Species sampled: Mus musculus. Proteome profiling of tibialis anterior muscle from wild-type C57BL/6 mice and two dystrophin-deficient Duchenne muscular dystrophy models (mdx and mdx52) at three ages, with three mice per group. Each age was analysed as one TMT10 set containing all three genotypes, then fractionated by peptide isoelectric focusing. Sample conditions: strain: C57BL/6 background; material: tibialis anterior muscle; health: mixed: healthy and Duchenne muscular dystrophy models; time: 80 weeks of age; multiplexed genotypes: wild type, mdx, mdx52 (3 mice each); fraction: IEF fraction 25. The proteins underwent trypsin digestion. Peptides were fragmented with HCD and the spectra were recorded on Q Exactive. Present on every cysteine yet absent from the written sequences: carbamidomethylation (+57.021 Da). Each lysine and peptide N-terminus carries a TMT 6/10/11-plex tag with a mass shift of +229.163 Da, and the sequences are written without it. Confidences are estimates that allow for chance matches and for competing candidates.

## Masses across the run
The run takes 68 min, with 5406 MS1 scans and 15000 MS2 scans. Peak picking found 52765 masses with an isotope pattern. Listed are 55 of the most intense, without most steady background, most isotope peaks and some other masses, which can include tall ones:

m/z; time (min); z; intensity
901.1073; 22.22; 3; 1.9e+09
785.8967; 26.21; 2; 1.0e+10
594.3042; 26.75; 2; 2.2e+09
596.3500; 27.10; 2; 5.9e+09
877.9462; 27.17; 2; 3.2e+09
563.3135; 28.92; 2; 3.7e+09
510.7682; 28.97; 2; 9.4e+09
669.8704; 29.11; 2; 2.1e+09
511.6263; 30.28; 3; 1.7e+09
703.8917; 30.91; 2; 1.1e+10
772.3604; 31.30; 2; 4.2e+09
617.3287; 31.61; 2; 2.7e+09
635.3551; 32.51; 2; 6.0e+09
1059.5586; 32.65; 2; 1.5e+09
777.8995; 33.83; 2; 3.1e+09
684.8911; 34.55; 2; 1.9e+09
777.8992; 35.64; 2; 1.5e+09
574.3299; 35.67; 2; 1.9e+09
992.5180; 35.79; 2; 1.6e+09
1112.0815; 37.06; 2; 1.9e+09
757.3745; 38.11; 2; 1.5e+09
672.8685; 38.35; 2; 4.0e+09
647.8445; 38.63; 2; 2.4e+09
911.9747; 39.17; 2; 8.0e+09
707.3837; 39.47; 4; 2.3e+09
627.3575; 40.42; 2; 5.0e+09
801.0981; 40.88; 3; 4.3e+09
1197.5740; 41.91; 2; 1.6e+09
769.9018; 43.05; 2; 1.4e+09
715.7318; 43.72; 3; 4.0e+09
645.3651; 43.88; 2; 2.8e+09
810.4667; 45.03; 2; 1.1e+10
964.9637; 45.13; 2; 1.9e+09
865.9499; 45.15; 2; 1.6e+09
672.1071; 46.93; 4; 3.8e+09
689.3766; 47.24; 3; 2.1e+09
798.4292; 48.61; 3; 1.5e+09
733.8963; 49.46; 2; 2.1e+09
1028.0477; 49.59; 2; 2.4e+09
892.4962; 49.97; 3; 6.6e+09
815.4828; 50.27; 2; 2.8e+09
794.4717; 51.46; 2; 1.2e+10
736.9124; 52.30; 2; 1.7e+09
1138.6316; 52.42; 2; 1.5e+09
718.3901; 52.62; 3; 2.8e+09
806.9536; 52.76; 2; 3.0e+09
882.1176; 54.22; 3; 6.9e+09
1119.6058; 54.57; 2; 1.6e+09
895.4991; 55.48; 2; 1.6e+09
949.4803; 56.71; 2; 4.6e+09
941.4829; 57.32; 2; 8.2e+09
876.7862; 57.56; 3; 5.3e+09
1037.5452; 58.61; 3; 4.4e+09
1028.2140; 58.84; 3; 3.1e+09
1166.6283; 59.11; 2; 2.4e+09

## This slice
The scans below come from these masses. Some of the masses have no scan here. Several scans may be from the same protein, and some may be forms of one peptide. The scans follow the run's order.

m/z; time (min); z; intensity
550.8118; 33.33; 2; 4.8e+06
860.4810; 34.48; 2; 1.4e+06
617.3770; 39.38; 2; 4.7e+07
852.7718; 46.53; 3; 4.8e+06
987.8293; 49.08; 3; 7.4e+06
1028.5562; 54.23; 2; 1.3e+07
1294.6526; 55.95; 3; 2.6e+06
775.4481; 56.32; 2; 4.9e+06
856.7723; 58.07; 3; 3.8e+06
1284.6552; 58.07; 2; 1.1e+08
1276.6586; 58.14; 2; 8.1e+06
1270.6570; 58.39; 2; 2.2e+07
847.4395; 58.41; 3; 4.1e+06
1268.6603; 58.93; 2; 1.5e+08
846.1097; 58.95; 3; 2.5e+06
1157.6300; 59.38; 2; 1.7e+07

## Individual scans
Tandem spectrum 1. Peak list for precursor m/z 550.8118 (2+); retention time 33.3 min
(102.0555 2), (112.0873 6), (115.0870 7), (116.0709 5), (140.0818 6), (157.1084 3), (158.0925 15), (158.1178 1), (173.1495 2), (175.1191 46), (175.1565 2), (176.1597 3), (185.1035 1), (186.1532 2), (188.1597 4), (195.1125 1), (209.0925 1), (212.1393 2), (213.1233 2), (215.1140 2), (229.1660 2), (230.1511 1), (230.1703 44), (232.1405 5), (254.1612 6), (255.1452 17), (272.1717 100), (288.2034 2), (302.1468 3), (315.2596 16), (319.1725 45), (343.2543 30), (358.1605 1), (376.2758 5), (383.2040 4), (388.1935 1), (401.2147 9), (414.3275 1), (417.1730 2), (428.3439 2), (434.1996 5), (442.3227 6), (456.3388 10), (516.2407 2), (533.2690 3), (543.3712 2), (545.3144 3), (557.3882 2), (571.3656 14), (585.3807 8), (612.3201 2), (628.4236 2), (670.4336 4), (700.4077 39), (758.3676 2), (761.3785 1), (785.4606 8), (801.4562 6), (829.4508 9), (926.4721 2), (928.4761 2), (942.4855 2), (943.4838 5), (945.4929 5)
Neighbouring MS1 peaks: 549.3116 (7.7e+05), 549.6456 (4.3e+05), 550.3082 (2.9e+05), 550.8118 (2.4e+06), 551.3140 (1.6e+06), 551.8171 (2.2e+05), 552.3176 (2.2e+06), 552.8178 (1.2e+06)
What each peak is: y1+ +R (175.1191); y2+ +P (272.1717); y3+ +E (401.2147); y4+ +D (516.2407); y6+ +LE (758.3676); b1+ +L (343.2543); b2+ +L (456.3388); b3+ +E (585.3807); b4+ +D (700.4077); b5+ +E (829.4508); y1-H2O+ (157.1084); y1-NH3+ (158.0925); y2-H2O+ (254.1612); y2-NH3+ (255.1452); y3-H2O+ (383.2040); a1+ (315.2596); a2+ (428.3439); a3+ (557.3882); a5+ (801.4562); internal-LED (358.1605); imm(E) (102.0555); imm(R-NH3) (112.0873); whole tag (230.1703)
Match: LLEDEPR - 99%
Protein: AT-rich interactive domain-containing protein 1B (Arid1b, E9Q4N7) (or a close relative)

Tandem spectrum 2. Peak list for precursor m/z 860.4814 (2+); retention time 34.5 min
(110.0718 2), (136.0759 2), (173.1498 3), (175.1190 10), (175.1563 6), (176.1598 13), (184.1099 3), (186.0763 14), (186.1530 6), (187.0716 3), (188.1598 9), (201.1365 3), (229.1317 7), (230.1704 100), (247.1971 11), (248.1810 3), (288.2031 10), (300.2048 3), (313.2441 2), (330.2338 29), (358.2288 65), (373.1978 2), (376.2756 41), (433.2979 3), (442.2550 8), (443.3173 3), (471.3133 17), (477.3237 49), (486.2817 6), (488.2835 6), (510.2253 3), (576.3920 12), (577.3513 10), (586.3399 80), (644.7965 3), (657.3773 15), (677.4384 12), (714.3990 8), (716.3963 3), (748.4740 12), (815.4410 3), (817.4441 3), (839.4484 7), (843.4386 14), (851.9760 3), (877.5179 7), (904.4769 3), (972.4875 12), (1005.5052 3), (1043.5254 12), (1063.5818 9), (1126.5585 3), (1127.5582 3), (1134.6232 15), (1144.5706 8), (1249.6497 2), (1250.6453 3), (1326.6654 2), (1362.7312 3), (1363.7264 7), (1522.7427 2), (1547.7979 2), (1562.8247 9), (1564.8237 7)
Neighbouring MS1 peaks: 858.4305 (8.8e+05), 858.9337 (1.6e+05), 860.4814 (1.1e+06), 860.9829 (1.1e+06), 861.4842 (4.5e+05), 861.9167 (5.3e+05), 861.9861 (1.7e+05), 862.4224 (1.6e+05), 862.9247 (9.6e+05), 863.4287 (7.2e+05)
What each peak is: y1+ +K (376.2756); y2+ +T (477.3237); y3+ +V (576.3920); y4+ +T (677.4384); y5+ +A (748.4740); y6+ +E (877.5179); y8+ +GE (1063.5818); y9+ +A (1134.6232); y10+ +D (1249.6497); y11+ +L (1362.7312); b1+ +Q (358.2288); b2+ +L (471.3133); b3+ +D (586.3399); b4+ +A (657.3773); b5+ +G (714.3990); b6+ +E (843.4386); b7+ +E (972.4875); b8+ +A (1043.5254); b9+ +T (1144.5706); b9-H2O+ (1126.5585); b11-H2O+ (1326.6654); a1+ (330.2338); a2+ (443.3173); a6+ (815.4410); precursor-NH3++ (851.9760); internal-DA (187.0716); whole tag (230.1704); b9-H2O+ isotope (1127.5582); y10+ isotope (1250.6453)
Match: QLDAGEEATVTK - 99%
Protein: Prolyl 4-hydroxylase subunit alpha-2 (P4ha2, Q60716)

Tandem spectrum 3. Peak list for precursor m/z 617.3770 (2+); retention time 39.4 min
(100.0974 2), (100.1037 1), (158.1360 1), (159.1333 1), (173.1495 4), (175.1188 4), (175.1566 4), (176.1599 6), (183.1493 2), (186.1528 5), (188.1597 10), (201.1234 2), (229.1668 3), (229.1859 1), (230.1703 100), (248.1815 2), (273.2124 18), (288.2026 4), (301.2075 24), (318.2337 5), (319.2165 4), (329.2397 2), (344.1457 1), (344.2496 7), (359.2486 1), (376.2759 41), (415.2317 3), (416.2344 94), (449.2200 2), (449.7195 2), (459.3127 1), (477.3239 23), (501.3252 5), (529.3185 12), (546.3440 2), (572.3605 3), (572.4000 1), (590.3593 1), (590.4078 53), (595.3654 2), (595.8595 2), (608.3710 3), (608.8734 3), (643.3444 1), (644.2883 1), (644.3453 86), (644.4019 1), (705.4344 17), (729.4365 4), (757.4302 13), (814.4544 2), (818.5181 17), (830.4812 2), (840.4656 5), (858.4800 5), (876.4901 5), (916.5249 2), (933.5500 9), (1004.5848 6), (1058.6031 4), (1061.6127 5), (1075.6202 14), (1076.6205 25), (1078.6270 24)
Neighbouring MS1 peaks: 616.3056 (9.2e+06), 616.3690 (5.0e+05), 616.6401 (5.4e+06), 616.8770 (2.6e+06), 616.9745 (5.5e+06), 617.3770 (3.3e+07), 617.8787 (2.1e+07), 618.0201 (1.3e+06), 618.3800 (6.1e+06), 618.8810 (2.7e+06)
What each peak is: y1+ +K (376.2759); y2+ +T (477.3239); y3+ +L (590.4078); y4+ +D (705.4344); y5+ +I (818.5181); y6+ +D (933.5500); b1+ +A (301.2075); b2+ +D (416.2344); b3+ +I (529.3185); b4+ +D (644.3453); b5+ +L (757.4302); b6+ +T (858.4800); y1-NH3+ (359.2486); y2-H2O+ (459.3127); y3-H2O+ (572.4000); y6-NH3+ (916.5249); b6-H2O+ (840.4656); a1+ (273.2124); a3+ (501.3252); a5+ (729.4365); a6+ (830.4812); precursor-H2O++ (608.3710); internal-DID (344.1457); whole tag (230.1703); precursor-H2O++ isotope (608.8734)
Match: ADIDLTK - 85%; alternatively ADLDITK - 15%
Protein: Small ribosomal subunit protein uS13 (Rps18, P62270) (or a close relative)

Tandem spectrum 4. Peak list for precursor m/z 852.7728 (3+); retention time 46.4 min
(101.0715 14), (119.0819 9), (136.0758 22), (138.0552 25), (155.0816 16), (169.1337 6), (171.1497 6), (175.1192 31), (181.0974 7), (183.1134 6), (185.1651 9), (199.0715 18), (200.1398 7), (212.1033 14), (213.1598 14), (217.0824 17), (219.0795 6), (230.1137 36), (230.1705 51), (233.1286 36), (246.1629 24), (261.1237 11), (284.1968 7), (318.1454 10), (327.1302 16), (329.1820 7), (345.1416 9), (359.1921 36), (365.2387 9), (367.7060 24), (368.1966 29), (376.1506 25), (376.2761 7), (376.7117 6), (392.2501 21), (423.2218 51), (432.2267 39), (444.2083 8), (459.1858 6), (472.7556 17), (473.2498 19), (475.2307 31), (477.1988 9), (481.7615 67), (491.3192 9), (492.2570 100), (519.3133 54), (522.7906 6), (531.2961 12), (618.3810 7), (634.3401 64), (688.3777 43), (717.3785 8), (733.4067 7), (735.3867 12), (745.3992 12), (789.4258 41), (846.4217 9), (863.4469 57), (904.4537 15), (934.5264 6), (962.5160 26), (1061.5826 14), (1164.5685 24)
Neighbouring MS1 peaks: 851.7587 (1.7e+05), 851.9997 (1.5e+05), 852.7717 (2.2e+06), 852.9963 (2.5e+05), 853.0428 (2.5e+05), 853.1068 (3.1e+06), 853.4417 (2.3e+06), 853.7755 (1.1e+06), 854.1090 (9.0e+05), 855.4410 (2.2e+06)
What each peak is: y1+ +R (175.1192); y4+ +PGY (492.2570); y6+ +PV (688.3777); y7+ +T (789.4258); y8+ +D (904.4537); y10+ +PY (1164.5685); b2+ +W[Trp->Kynurenin]V (519.3133); b3+ +D (634.3401); b4+ +T (735.3867); b5+ +Q (863.4469); b6+ +V (962.5160); b7+ +V (1061.5826); y4-NH3+ (475.2307); b4-H2O+ (717.3785); b5-NH3+ (846.4217); a1+ (392.2501); a2+ (491.3192); a6+ (934.5264); internal-PG (155.0816); internal-VL-CO (185.1651); internal-DT-H2O (199.0715); internal-TQ-H2O (212.1033); internal-VL (213.1598); internal-DT (217.0824); internal-AM[Oxidation] (219.0795); internal-TQ (230.1137); internal-PY-CO (233.1286); internal-PY (261.1237); internal-VLA (284.1968); internal-PGY (318.1454); internal-DTQ-H2O (327.1302); internal-TQV (329.1820); internal-DTQ (345.1416); internal-PYD (376.1506); internal-VDTQ (444.2083); internal-PYDT (477.1988); imm(Q) (101.0715); imm(Y) (136.0758); whole tag (230.1705)
Match: W[Trp->Kynurenin]VDTQVVLAM[Oxidation]PYDTPVPGYR - 90%
Protein: Glycogen phosphorylase, muscle form (Pygm, Q9WUB3)

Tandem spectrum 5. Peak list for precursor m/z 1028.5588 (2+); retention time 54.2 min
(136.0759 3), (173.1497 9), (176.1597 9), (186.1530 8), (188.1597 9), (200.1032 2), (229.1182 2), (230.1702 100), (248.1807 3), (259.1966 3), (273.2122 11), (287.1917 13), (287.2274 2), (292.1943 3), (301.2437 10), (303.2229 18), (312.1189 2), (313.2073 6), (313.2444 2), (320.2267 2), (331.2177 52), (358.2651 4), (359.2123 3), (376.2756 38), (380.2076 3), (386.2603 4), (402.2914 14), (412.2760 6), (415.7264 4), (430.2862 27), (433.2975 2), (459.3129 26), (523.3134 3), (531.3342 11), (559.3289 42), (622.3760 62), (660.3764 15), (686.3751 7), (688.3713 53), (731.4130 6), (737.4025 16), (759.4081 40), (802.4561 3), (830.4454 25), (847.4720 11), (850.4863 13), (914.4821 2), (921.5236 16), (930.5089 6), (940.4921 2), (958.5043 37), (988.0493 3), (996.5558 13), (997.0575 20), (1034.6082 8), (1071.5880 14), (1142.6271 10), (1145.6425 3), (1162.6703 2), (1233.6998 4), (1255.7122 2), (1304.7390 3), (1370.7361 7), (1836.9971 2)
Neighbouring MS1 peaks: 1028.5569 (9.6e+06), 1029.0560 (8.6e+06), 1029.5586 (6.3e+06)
What each peak is: y1+ +K (376.2756); y2+ +M[Oxidation] (523.3134); y3+ +Y (686.3751); y5+ +LD (914.4821); b1+ +T (331.2177); b2+ +V (430.2862); b3+ +E (559.3289); b4+ +E (688.3713); b5+ +A (759.4081); b6+ +A (830.4454); b7+ +Q (958.5043); b8+ +L (1071.5880); b9+ +A (1142.6271); b10+ +L (1255.7122); b11+ +D (1370.7361); y1-H2O+ (358.2651); y2-CH4SO+ (459.3129); y3-CH4SO+ (622.3760); y4-CH4SO+ (737.4025); y5-CH4SO+ (850.4863); y6-CH4SO+ (921.5236); y7-CH4SO+ (1034.6082); y8-CH4SO+ (1162.6703); y9-CH4SO+ (1233.6998); y10-CH4SO+ (1304.7390); b2-H2O+ (412.2760); b7-H2O+ (940.4921); a1+ (303.2229); a2+ (402.2914); a3+ (531.3342); a4+ (660.3764); a5+ (731.4130); a6+ (802.4561); a7+ (930.5089); precursor-CH4SO++ (996.5558); internal-AQ (200.1032); internal-VE (229.1182); imm(Y) (136.0759); whole tag (230.1702); precursor-CH4SO++ isotope (997.0575)
Match: TVEEAAQLALDYM[Oxidation]K - 99%
Protein: Isoaspartyl peptidase/L-asparaginase (Asrgl1, Q8C0M9)

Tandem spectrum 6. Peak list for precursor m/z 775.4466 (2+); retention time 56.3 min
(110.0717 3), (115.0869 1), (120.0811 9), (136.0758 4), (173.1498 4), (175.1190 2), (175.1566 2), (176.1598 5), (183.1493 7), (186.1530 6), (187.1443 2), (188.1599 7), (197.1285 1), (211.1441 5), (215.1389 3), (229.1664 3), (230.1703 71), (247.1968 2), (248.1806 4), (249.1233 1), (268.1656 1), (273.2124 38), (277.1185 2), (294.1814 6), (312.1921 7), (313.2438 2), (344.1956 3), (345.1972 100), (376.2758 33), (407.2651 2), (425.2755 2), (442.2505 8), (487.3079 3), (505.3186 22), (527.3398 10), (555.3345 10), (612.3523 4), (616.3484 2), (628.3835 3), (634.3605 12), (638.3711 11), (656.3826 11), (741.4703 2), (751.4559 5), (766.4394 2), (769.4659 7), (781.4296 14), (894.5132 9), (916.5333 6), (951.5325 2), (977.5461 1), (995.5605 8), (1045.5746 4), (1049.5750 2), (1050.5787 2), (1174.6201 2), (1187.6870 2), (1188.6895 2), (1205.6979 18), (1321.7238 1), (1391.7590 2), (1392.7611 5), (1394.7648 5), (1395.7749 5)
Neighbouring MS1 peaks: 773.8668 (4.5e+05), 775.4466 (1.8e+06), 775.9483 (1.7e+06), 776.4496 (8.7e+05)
What each peak is: y1+ +K (376.2758); y2+ +E (505.3186); y3+ +E (634.3605); y4+ +F (781.4296); y5+ +L (894.5132); y6+ +T (995.5605); y8+ +PL (1205.6979); b1+ +D (345.1972); b2+ +P (442.2505); b3+ +L (555.3345); b4+ +T (656.3826); b5+ +L (769.4659); b6+ +F (916.5333); b7+ +E (1045.5746); b8+ +E (1174.6201); y2-H2O+ (487.3079); y3-H2O+ (616.3484); y6-H2O+ (977.5461); y8-H2O+ (1187.6870); b4-H2O+ (638.3711); b5-H2O+ (751.4559); a3+ (527.3398); a4+ (628.3835); a5+ (741.4703); precursor-H2O++ (766.4394); internal-PL-CO (183.1493); internal-LT-CO (187.1443); internal-LT-H2O (197.1285); internal-PL (211.1441); internal-LT (215.1389); internal-FE-CO (249.1233); internal-FE (277.1185); internal-PLT-H2O (294.1814); internal-PLT (312.1921); internal-PLTL (425.2755); imm(F) (120.0811); whole tag (230.1703); y8-H2O+ isotope (1188.6895)
Match: DPLTLFEEK - 99%
Protein: Glutamate--cysteine ligase catalytic subunit (Gclc, P97494)

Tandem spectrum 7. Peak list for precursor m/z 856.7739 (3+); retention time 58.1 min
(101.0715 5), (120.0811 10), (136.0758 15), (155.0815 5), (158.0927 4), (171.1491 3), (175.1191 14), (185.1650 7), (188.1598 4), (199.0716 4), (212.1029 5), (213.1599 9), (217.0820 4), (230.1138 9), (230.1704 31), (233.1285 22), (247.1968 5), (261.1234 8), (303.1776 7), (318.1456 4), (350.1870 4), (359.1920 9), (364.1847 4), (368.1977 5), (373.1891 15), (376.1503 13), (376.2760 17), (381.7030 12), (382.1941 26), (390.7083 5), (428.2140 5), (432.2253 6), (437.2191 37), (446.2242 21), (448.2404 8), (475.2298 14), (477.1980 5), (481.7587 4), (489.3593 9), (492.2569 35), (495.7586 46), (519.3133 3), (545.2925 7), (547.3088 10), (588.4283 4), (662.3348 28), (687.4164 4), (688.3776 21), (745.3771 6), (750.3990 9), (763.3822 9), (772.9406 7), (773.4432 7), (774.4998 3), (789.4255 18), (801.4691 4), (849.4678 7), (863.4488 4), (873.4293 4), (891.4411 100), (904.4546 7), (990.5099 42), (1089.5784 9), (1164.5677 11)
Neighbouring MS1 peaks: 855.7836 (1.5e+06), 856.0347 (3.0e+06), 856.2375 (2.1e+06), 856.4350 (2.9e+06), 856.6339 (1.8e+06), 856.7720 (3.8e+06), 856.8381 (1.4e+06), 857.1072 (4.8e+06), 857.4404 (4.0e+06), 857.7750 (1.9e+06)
Compared with scan 4, the neutral mass is about 12.00 Da heavier. Shared peaks include that scan's y1+, y4+, y6+, y7+, y8+ and y10+.
What each peak is: y1+ +R (175.1191); y4+ +PGY (492.2569); y6+ +PV (688.3776); y7+ +T (789.4255); y8+ +D (904.4546); y10+ +PY (1164.5677); b1+ +W[Dioxidation] (448.2404); b2+ +V (547.3088); b3+ +D (662.3348); b4+ +T (763.3822); b5+ +Q (891.4411); b6+ +V (990.5099); b7+ +V (1089.5784); y1-NH3+ (158.0927); y4-NH3+ (475.2298); b4-H2O+ (745.3771); b5-H2O+ (873.4293); a2+ (519.3133); a5+ (863.4488); internal-PG (155.0815); internal-VL-CO (185.1650); internal-DT-H2O (199.0716); internal-TQ-H2O (212.1029); internal-VL (213.1599); internal-DT (217.0820); internal-TQ (230.1138); internal-PY-CO (233.1285); internal-PY (261.1234); internal-PGY (318.1456); internal-PYD (376.1503); internal-PYDT (477.1980); imm(Q) (101.0715); imm(Y) (136.0758); whole tag (230.1704)
Match: W[Dioxidation]VDTQVVLAMPYDTPVPGYR - 90%
Protein: Glycogen phosphorylase, muscle form (Pygm, Q9WUB3)

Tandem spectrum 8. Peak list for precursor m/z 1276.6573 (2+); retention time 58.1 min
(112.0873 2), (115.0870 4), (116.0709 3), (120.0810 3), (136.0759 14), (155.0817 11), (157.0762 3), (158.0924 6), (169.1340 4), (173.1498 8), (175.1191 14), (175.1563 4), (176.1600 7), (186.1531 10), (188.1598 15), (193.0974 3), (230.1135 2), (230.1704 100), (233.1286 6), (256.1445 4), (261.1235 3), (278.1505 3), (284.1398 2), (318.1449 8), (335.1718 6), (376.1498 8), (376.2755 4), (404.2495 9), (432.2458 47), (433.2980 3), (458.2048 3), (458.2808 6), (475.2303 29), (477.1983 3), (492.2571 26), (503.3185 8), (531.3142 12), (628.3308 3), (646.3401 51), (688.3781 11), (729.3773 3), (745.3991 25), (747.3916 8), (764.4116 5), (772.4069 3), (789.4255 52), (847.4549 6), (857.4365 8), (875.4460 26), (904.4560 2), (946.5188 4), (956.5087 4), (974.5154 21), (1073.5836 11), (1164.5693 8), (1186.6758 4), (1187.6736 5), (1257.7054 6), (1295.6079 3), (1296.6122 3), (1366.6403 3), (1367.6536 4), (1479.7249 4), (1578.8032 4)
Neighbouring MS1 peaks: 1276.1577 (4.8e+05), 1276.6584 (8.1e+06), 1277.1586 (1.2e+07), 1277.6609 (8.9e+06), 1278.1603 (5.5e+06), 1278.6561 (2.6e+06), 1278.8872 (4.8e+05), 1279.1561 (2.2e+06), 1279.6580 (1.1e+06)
Against scan 4, this peptide measures about 4.00 Da lighter. Shared peaks include that scan's y1+, y4+, y6+, y7+, y8+ and y10+.
What each peak is: y1+ +R (175.1191); y4+ +PGY (492.2571); y6+ +PV (688.3781); y7+ +T (789.4255); y8+ +D (904.4560); y10+ +PY (1164.5693); y11+ +M (1295.6079); y12+ +A (1366.6403); y13+ +L (1479.7249); y14+ +V (1578.8032); b1+ +W[Oxidation] (432.2458); b2+ +V (531.3142); b3+ +D (646.3401); b4+ +T (747.3916); b5+ +Q (875.4460); b6+ +V (974.5154); b7+ +V (1073.5836); b8+ +L (1186.6758); b9+ +A (1257.7054); y1-NH3+ (158.0924); y4-NH3+ (475.2303); y7-NH3+ (772.4069); b3-H2O+ (628.3308); b4-H2O+ (729.3773); b5-H2O+ (857.4365); b6-H2O+ (956.5087); a1+ (404.2495); a2+ (503.3185); a5+ (847.4549); a6+ (946.5188); internal-PG (155.0817); internal-TQ (230.1135); internal-PY-CO (233.1286); internal-PY (261.1235); internal-PGY (318.1449); internal-PYD (376.1498); internal-PYDT (477.1983); imm(R-NH3) (112.0873); imm(Y) (136.0759); whole tag (230.1704); b8+ isotope (1187.6736); y11+ isotope (1296.6122); y12+ isotope (1367.6536)
Match: W[Oxidation]VDTQVVLAMPYDTPVPGYR - 90%
Protein: Glycogen phosphorylase, muscle form (Pygm, Q9WUB3)

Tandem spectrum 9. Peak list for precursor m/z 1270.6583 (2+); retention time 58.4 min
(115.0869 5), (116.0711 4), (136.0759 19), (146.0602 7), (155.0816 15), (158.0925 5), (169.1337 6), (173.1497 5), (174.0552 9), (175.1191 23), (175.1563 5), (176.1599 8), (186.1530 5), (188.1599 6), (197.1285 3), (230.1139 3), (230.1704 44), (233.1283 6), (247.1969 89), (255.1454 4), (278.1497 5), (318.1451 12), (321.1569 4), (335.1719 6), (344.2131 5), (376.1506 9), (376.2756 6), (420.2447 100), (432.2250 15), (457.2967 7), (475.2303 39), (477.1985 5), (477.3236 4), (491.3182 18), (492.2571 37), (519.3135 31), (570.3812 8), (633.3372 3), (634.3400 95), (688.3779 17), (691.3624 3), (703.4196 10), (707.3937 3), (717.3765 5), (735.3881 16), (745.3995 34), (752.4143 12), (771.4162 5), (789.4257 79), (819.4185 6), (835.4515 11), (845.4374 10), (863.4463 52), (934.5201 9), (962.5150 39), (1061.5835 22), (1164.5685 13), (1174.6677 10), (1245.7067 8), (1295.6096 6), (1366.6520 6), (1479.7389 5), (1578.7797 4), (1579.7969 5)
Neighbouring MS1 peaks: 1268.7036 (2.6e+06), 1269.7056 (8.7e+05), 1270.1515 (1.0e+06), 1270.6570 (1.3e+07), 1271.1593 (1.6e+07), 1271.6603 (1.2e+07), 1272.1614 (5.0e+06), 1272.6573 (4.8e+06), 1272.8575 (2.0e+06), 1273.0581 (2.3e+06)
Against scan 4, the neutral mass is about 15.99 Da lighter. Shared peaks include that scan's b5+, b6+, b7+, y1+, y4+, y6+, y7+ and y10+.
What each peak is: y1+ +R (175.1191); y4+ +PGY (492.2571); y6+ +PV (688.3779); y7+ +T (789.4257); y10+ +PYD (1164.5685); y11+ +M (1295.6096); y12+ +A (1366.6520); y13+ +L (1479.7389); b1+ +W[Trp->Kynurenin] (420.2447); b2+ +V (519.3135); b3+ +D (634.3400); b4+ +T (735.3881); b5+ +Q (863.4463); b6+ +V (962.5150); b7+ +V (1061.5835); b8+ +L (1174.6677); b9+ +A (1245.7067); y1-NH3+ (158.0925); y2-NH3+ (321.1569); y4-NH3+ (475.2303); y7-H2O+ (771.4162); b4-H2O+ (717.3765); b5-H2O+ (845.4374); a2+ (491.3182); a4+ (707.3937); a5+ (835.4515); a6+ (934.5201); internal-PG (155.0816); internal-PV-CO (169.1337); internal-PV (197.1285); internal-TQ (230.1139); internal-PGY (318.1451); internal-PYD (376.1506); internal-PYDT (477.1985); imm(Y) (136.0759); whole tag (230.1704)
Match: W[Trp->Kynurenin]VDTQVVLAMPYDTPVPGYR - 90%
Protein: Glycogen phosphorylase, muscle form (Pygm, Q9WUB3)

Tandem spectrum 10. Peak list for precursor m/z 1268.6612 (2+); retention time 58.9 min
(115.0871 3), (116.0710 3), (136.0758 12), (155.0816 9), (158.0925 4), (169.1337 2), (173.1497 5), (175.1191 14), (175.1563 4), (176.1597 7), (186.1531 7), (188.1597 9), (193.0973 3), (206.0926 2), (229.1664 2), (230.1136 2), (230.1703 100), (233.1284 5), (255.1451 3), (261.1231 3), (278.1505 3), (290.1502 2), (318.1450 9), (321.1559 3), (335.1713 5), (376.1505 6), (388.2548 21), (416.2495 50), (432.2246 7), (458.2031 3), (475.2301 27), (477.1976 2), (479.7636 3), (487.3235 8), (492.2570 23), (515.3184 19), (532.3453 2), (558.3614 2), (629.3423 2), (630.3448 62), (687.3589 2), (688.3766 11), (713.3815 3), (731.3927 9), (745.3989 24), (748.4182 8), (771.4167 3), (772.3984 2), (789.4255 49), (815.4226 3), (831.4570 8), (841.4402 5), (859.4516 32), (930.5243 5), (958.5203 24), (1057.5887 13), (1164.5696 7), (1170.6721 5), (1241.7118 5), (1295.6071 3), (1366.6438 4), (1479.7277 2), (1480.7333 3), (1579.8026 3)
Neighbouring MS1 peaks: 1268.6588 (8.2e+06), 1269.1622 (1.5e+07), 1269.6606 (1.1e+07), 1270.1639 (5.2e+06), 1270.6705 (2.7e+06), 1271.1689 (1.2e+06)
Against scan 9, this peptide measures about 3.99 Da lighter. Shared peaks include scan 9's y1+, y4+, y6+, y7+, y10+, y11+, y12+ and y13+. Moved by the same mass: that scan's b1+ to 416.2495, b2+ to 515.3184, b3+ to 630.3448, b4+ to 731.3927, b5+ to 859.4516.
What each peak is: y1+ +R (175.1191); y4+ +PGY (492.2570); y6+ +PV (688.3766); y7+ +T (789.4255); y10+ +PYD (1164.5696); y11+ +M (1295.6071); y12+ +A (1366.6438); y13+ +L (1479.7277); b1+ +W (416.2495); b2+ +V (515.3184); b3+ +D (630.3448); b4+ +T (731.3927); b5+ +Q (859.4516); b6+ +V (958.5203); b7+ +V (1057.5887); b8+ +L (1170.6721); b9+ +A (1241.7118); y1-NH3+ (158.0925); y2-NH3+ (321.1559); y4-NH3+ (475.2301); y7-H2O+ (771.4167); y7-NH3+ (772.3984); b4-H2O+ (713.3815); b5-H2O+ (841.4402); a1+ (388.2548); a2+ (487.3235); a5+ (831.4570); a6+ (930.5243); internal-PG (155.0816); internal-TQ (230.1136); internal-PY-CO (233.1284); internal-PY (261.1231); internal-PGY (318.1450); internal-PYD (376.1505); internal-PYDT (477.1976); imm(Y) (136.0758); whole tag (230.1703); y13+ isotope (1480.7333)
Match: WVDTQVVLAMPYDTPVPGYR - 99%
Protein: Glycogen phosphorylase, muscle form (Pygm, Q9WUB3)

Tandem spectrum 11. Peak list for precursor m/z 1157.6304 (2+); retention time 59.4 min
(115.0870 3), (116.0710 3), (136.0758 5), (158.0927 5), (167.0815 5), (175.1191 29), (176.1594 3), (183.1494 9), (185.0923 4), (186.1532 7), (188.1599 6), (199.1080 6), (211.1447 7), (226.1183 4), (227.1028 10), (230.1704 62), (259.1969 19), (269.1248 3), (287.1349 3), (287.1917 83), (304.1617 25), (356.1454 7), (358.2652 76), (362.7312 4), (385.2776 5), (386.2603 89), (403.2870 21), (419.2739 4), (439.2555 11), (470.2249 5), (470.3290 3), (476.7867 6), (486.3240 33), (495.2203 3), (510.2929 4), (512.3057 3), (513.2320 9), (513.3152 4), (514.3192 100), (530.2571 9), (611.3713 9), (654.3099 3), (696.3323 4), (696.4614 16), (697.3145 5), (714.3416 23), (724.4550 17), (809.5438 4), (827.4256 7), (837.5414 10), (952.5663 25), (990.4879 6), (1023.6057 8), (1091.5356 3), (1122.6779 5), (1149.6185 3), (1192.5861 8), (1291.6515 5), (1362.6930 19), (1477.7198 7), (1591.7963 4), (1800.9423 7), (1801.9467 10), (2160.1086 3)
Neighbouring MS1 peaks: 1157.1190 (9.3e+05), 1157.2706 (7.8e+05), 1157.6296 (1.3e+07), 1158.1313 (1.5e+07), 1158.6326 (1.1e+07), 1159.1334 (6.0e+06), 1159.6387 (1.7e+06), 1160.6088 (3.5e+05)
What each peak is: y1+ +R (175.1191); y2+ +E (304.1617); y4+ +PE (530.2571); y6+ +PS (714.3416); y7+ +L (827.4256); y8+ +Y (990.4879); y9+ +T (1091.5356); y10+ +T (1192.5861); y11+ +V (1291.6515); y12+ +A (1362.6930); y13+ +D (1477.7198); y16+ +PLL (1800.9423); b1+ +G (287.1917); b2+ +V (386.2603); b3+ +Q (514.3192); b4+ +P (611.3713); b5+ +L (724.4550); b6+ +L (837.5414); b7+ +D (952.5663); b8+ +A (1023.6057); b9+ +V (1122.6779); y1-NH3+ (158.0927); y2-NH3+ (287.1349); y4-NH3+ (513.2320); y6-H2O+ (696.3323); y6-NH3+ (697.3145); a1+ (259.1969); a2+ (358.2652); a3+ (486.3240); a5+ (696.4614); a6+ (809.5438); internal-PS-H2O (167.0815); internal-PL-CO (183.1494); internal-PS (185.0923); internal-PE-CO (199.1080); internal-PL (211.1447); internal-QP (226.1183); internal-PE (227.1028); internal-PEE (356.1454); internal-PLLD (439.2555); internal-PLLDA (510.2929); imm(Y) (136.0758); whole tag (230.1704); y16+ isotope (1801.9467)
Match: GVQPLLDAVTTYLPSPEER - 99%
Protein: Ribosome-releasing factor 2, mitochondrial (Gfm2, Q8R2Q4)

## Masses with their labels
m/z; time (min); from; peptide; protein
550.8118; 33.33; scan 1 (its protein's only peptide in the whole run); LLEDEPR; Arid1b (or a close relative) (rests on one peptide)
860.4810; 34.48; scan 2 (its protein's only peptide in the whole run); QLDAGEEATVTK; P4ha2 (rests on one peptide)
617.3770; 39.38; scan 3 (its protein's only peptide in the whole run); ADIDLTK; Rps18 (or a close relative) (rests on one peptide)
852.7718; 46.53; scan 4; W[Trp->Kynurenin]VDTQVVLAM[Oxidation]PYDTPVPGYR; Pygm
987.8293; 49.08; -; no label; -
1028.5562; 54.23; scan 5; TVEEAAQLALDYM[Oxidation]K; Asrgl1
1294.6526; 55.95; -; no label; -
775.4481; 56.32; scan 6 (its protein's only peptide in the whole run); DPLTLFEEK; Gclc (rests on one peptide)
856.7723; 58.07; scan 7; W[Dioxidation]VDTQVVLAMPYDTPVPGYR; Pygm
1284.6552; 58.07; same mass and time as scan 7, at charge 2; W[Dioxidation]VDTQVVLAMPYDTPVPGYR; Pygm
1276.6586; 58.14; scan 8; W[Oxidation]VDTQVVLAMPYDTPVPGYR; Pygm
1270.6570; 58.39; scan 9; W[Trp->Kynurenin]VDTQVVLAMPYDTPVPGYR; Pygm
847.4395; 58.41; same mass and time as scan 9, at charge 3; W[Trp->Kynurenin]VDTQVVLAMPYDTPVPGYR; Pygm
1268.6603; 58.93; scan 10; WVDTQVVLAMPYDTPVPGYR; Pygm
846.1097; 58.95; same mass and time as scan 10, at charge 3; WVDTQVVLAMPYDTPVPGYR; Pygm
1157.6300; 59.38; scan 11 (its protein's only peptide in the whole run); GVQPLLDAVTTYLPSPEER; Gfm2 (rests on one peptide)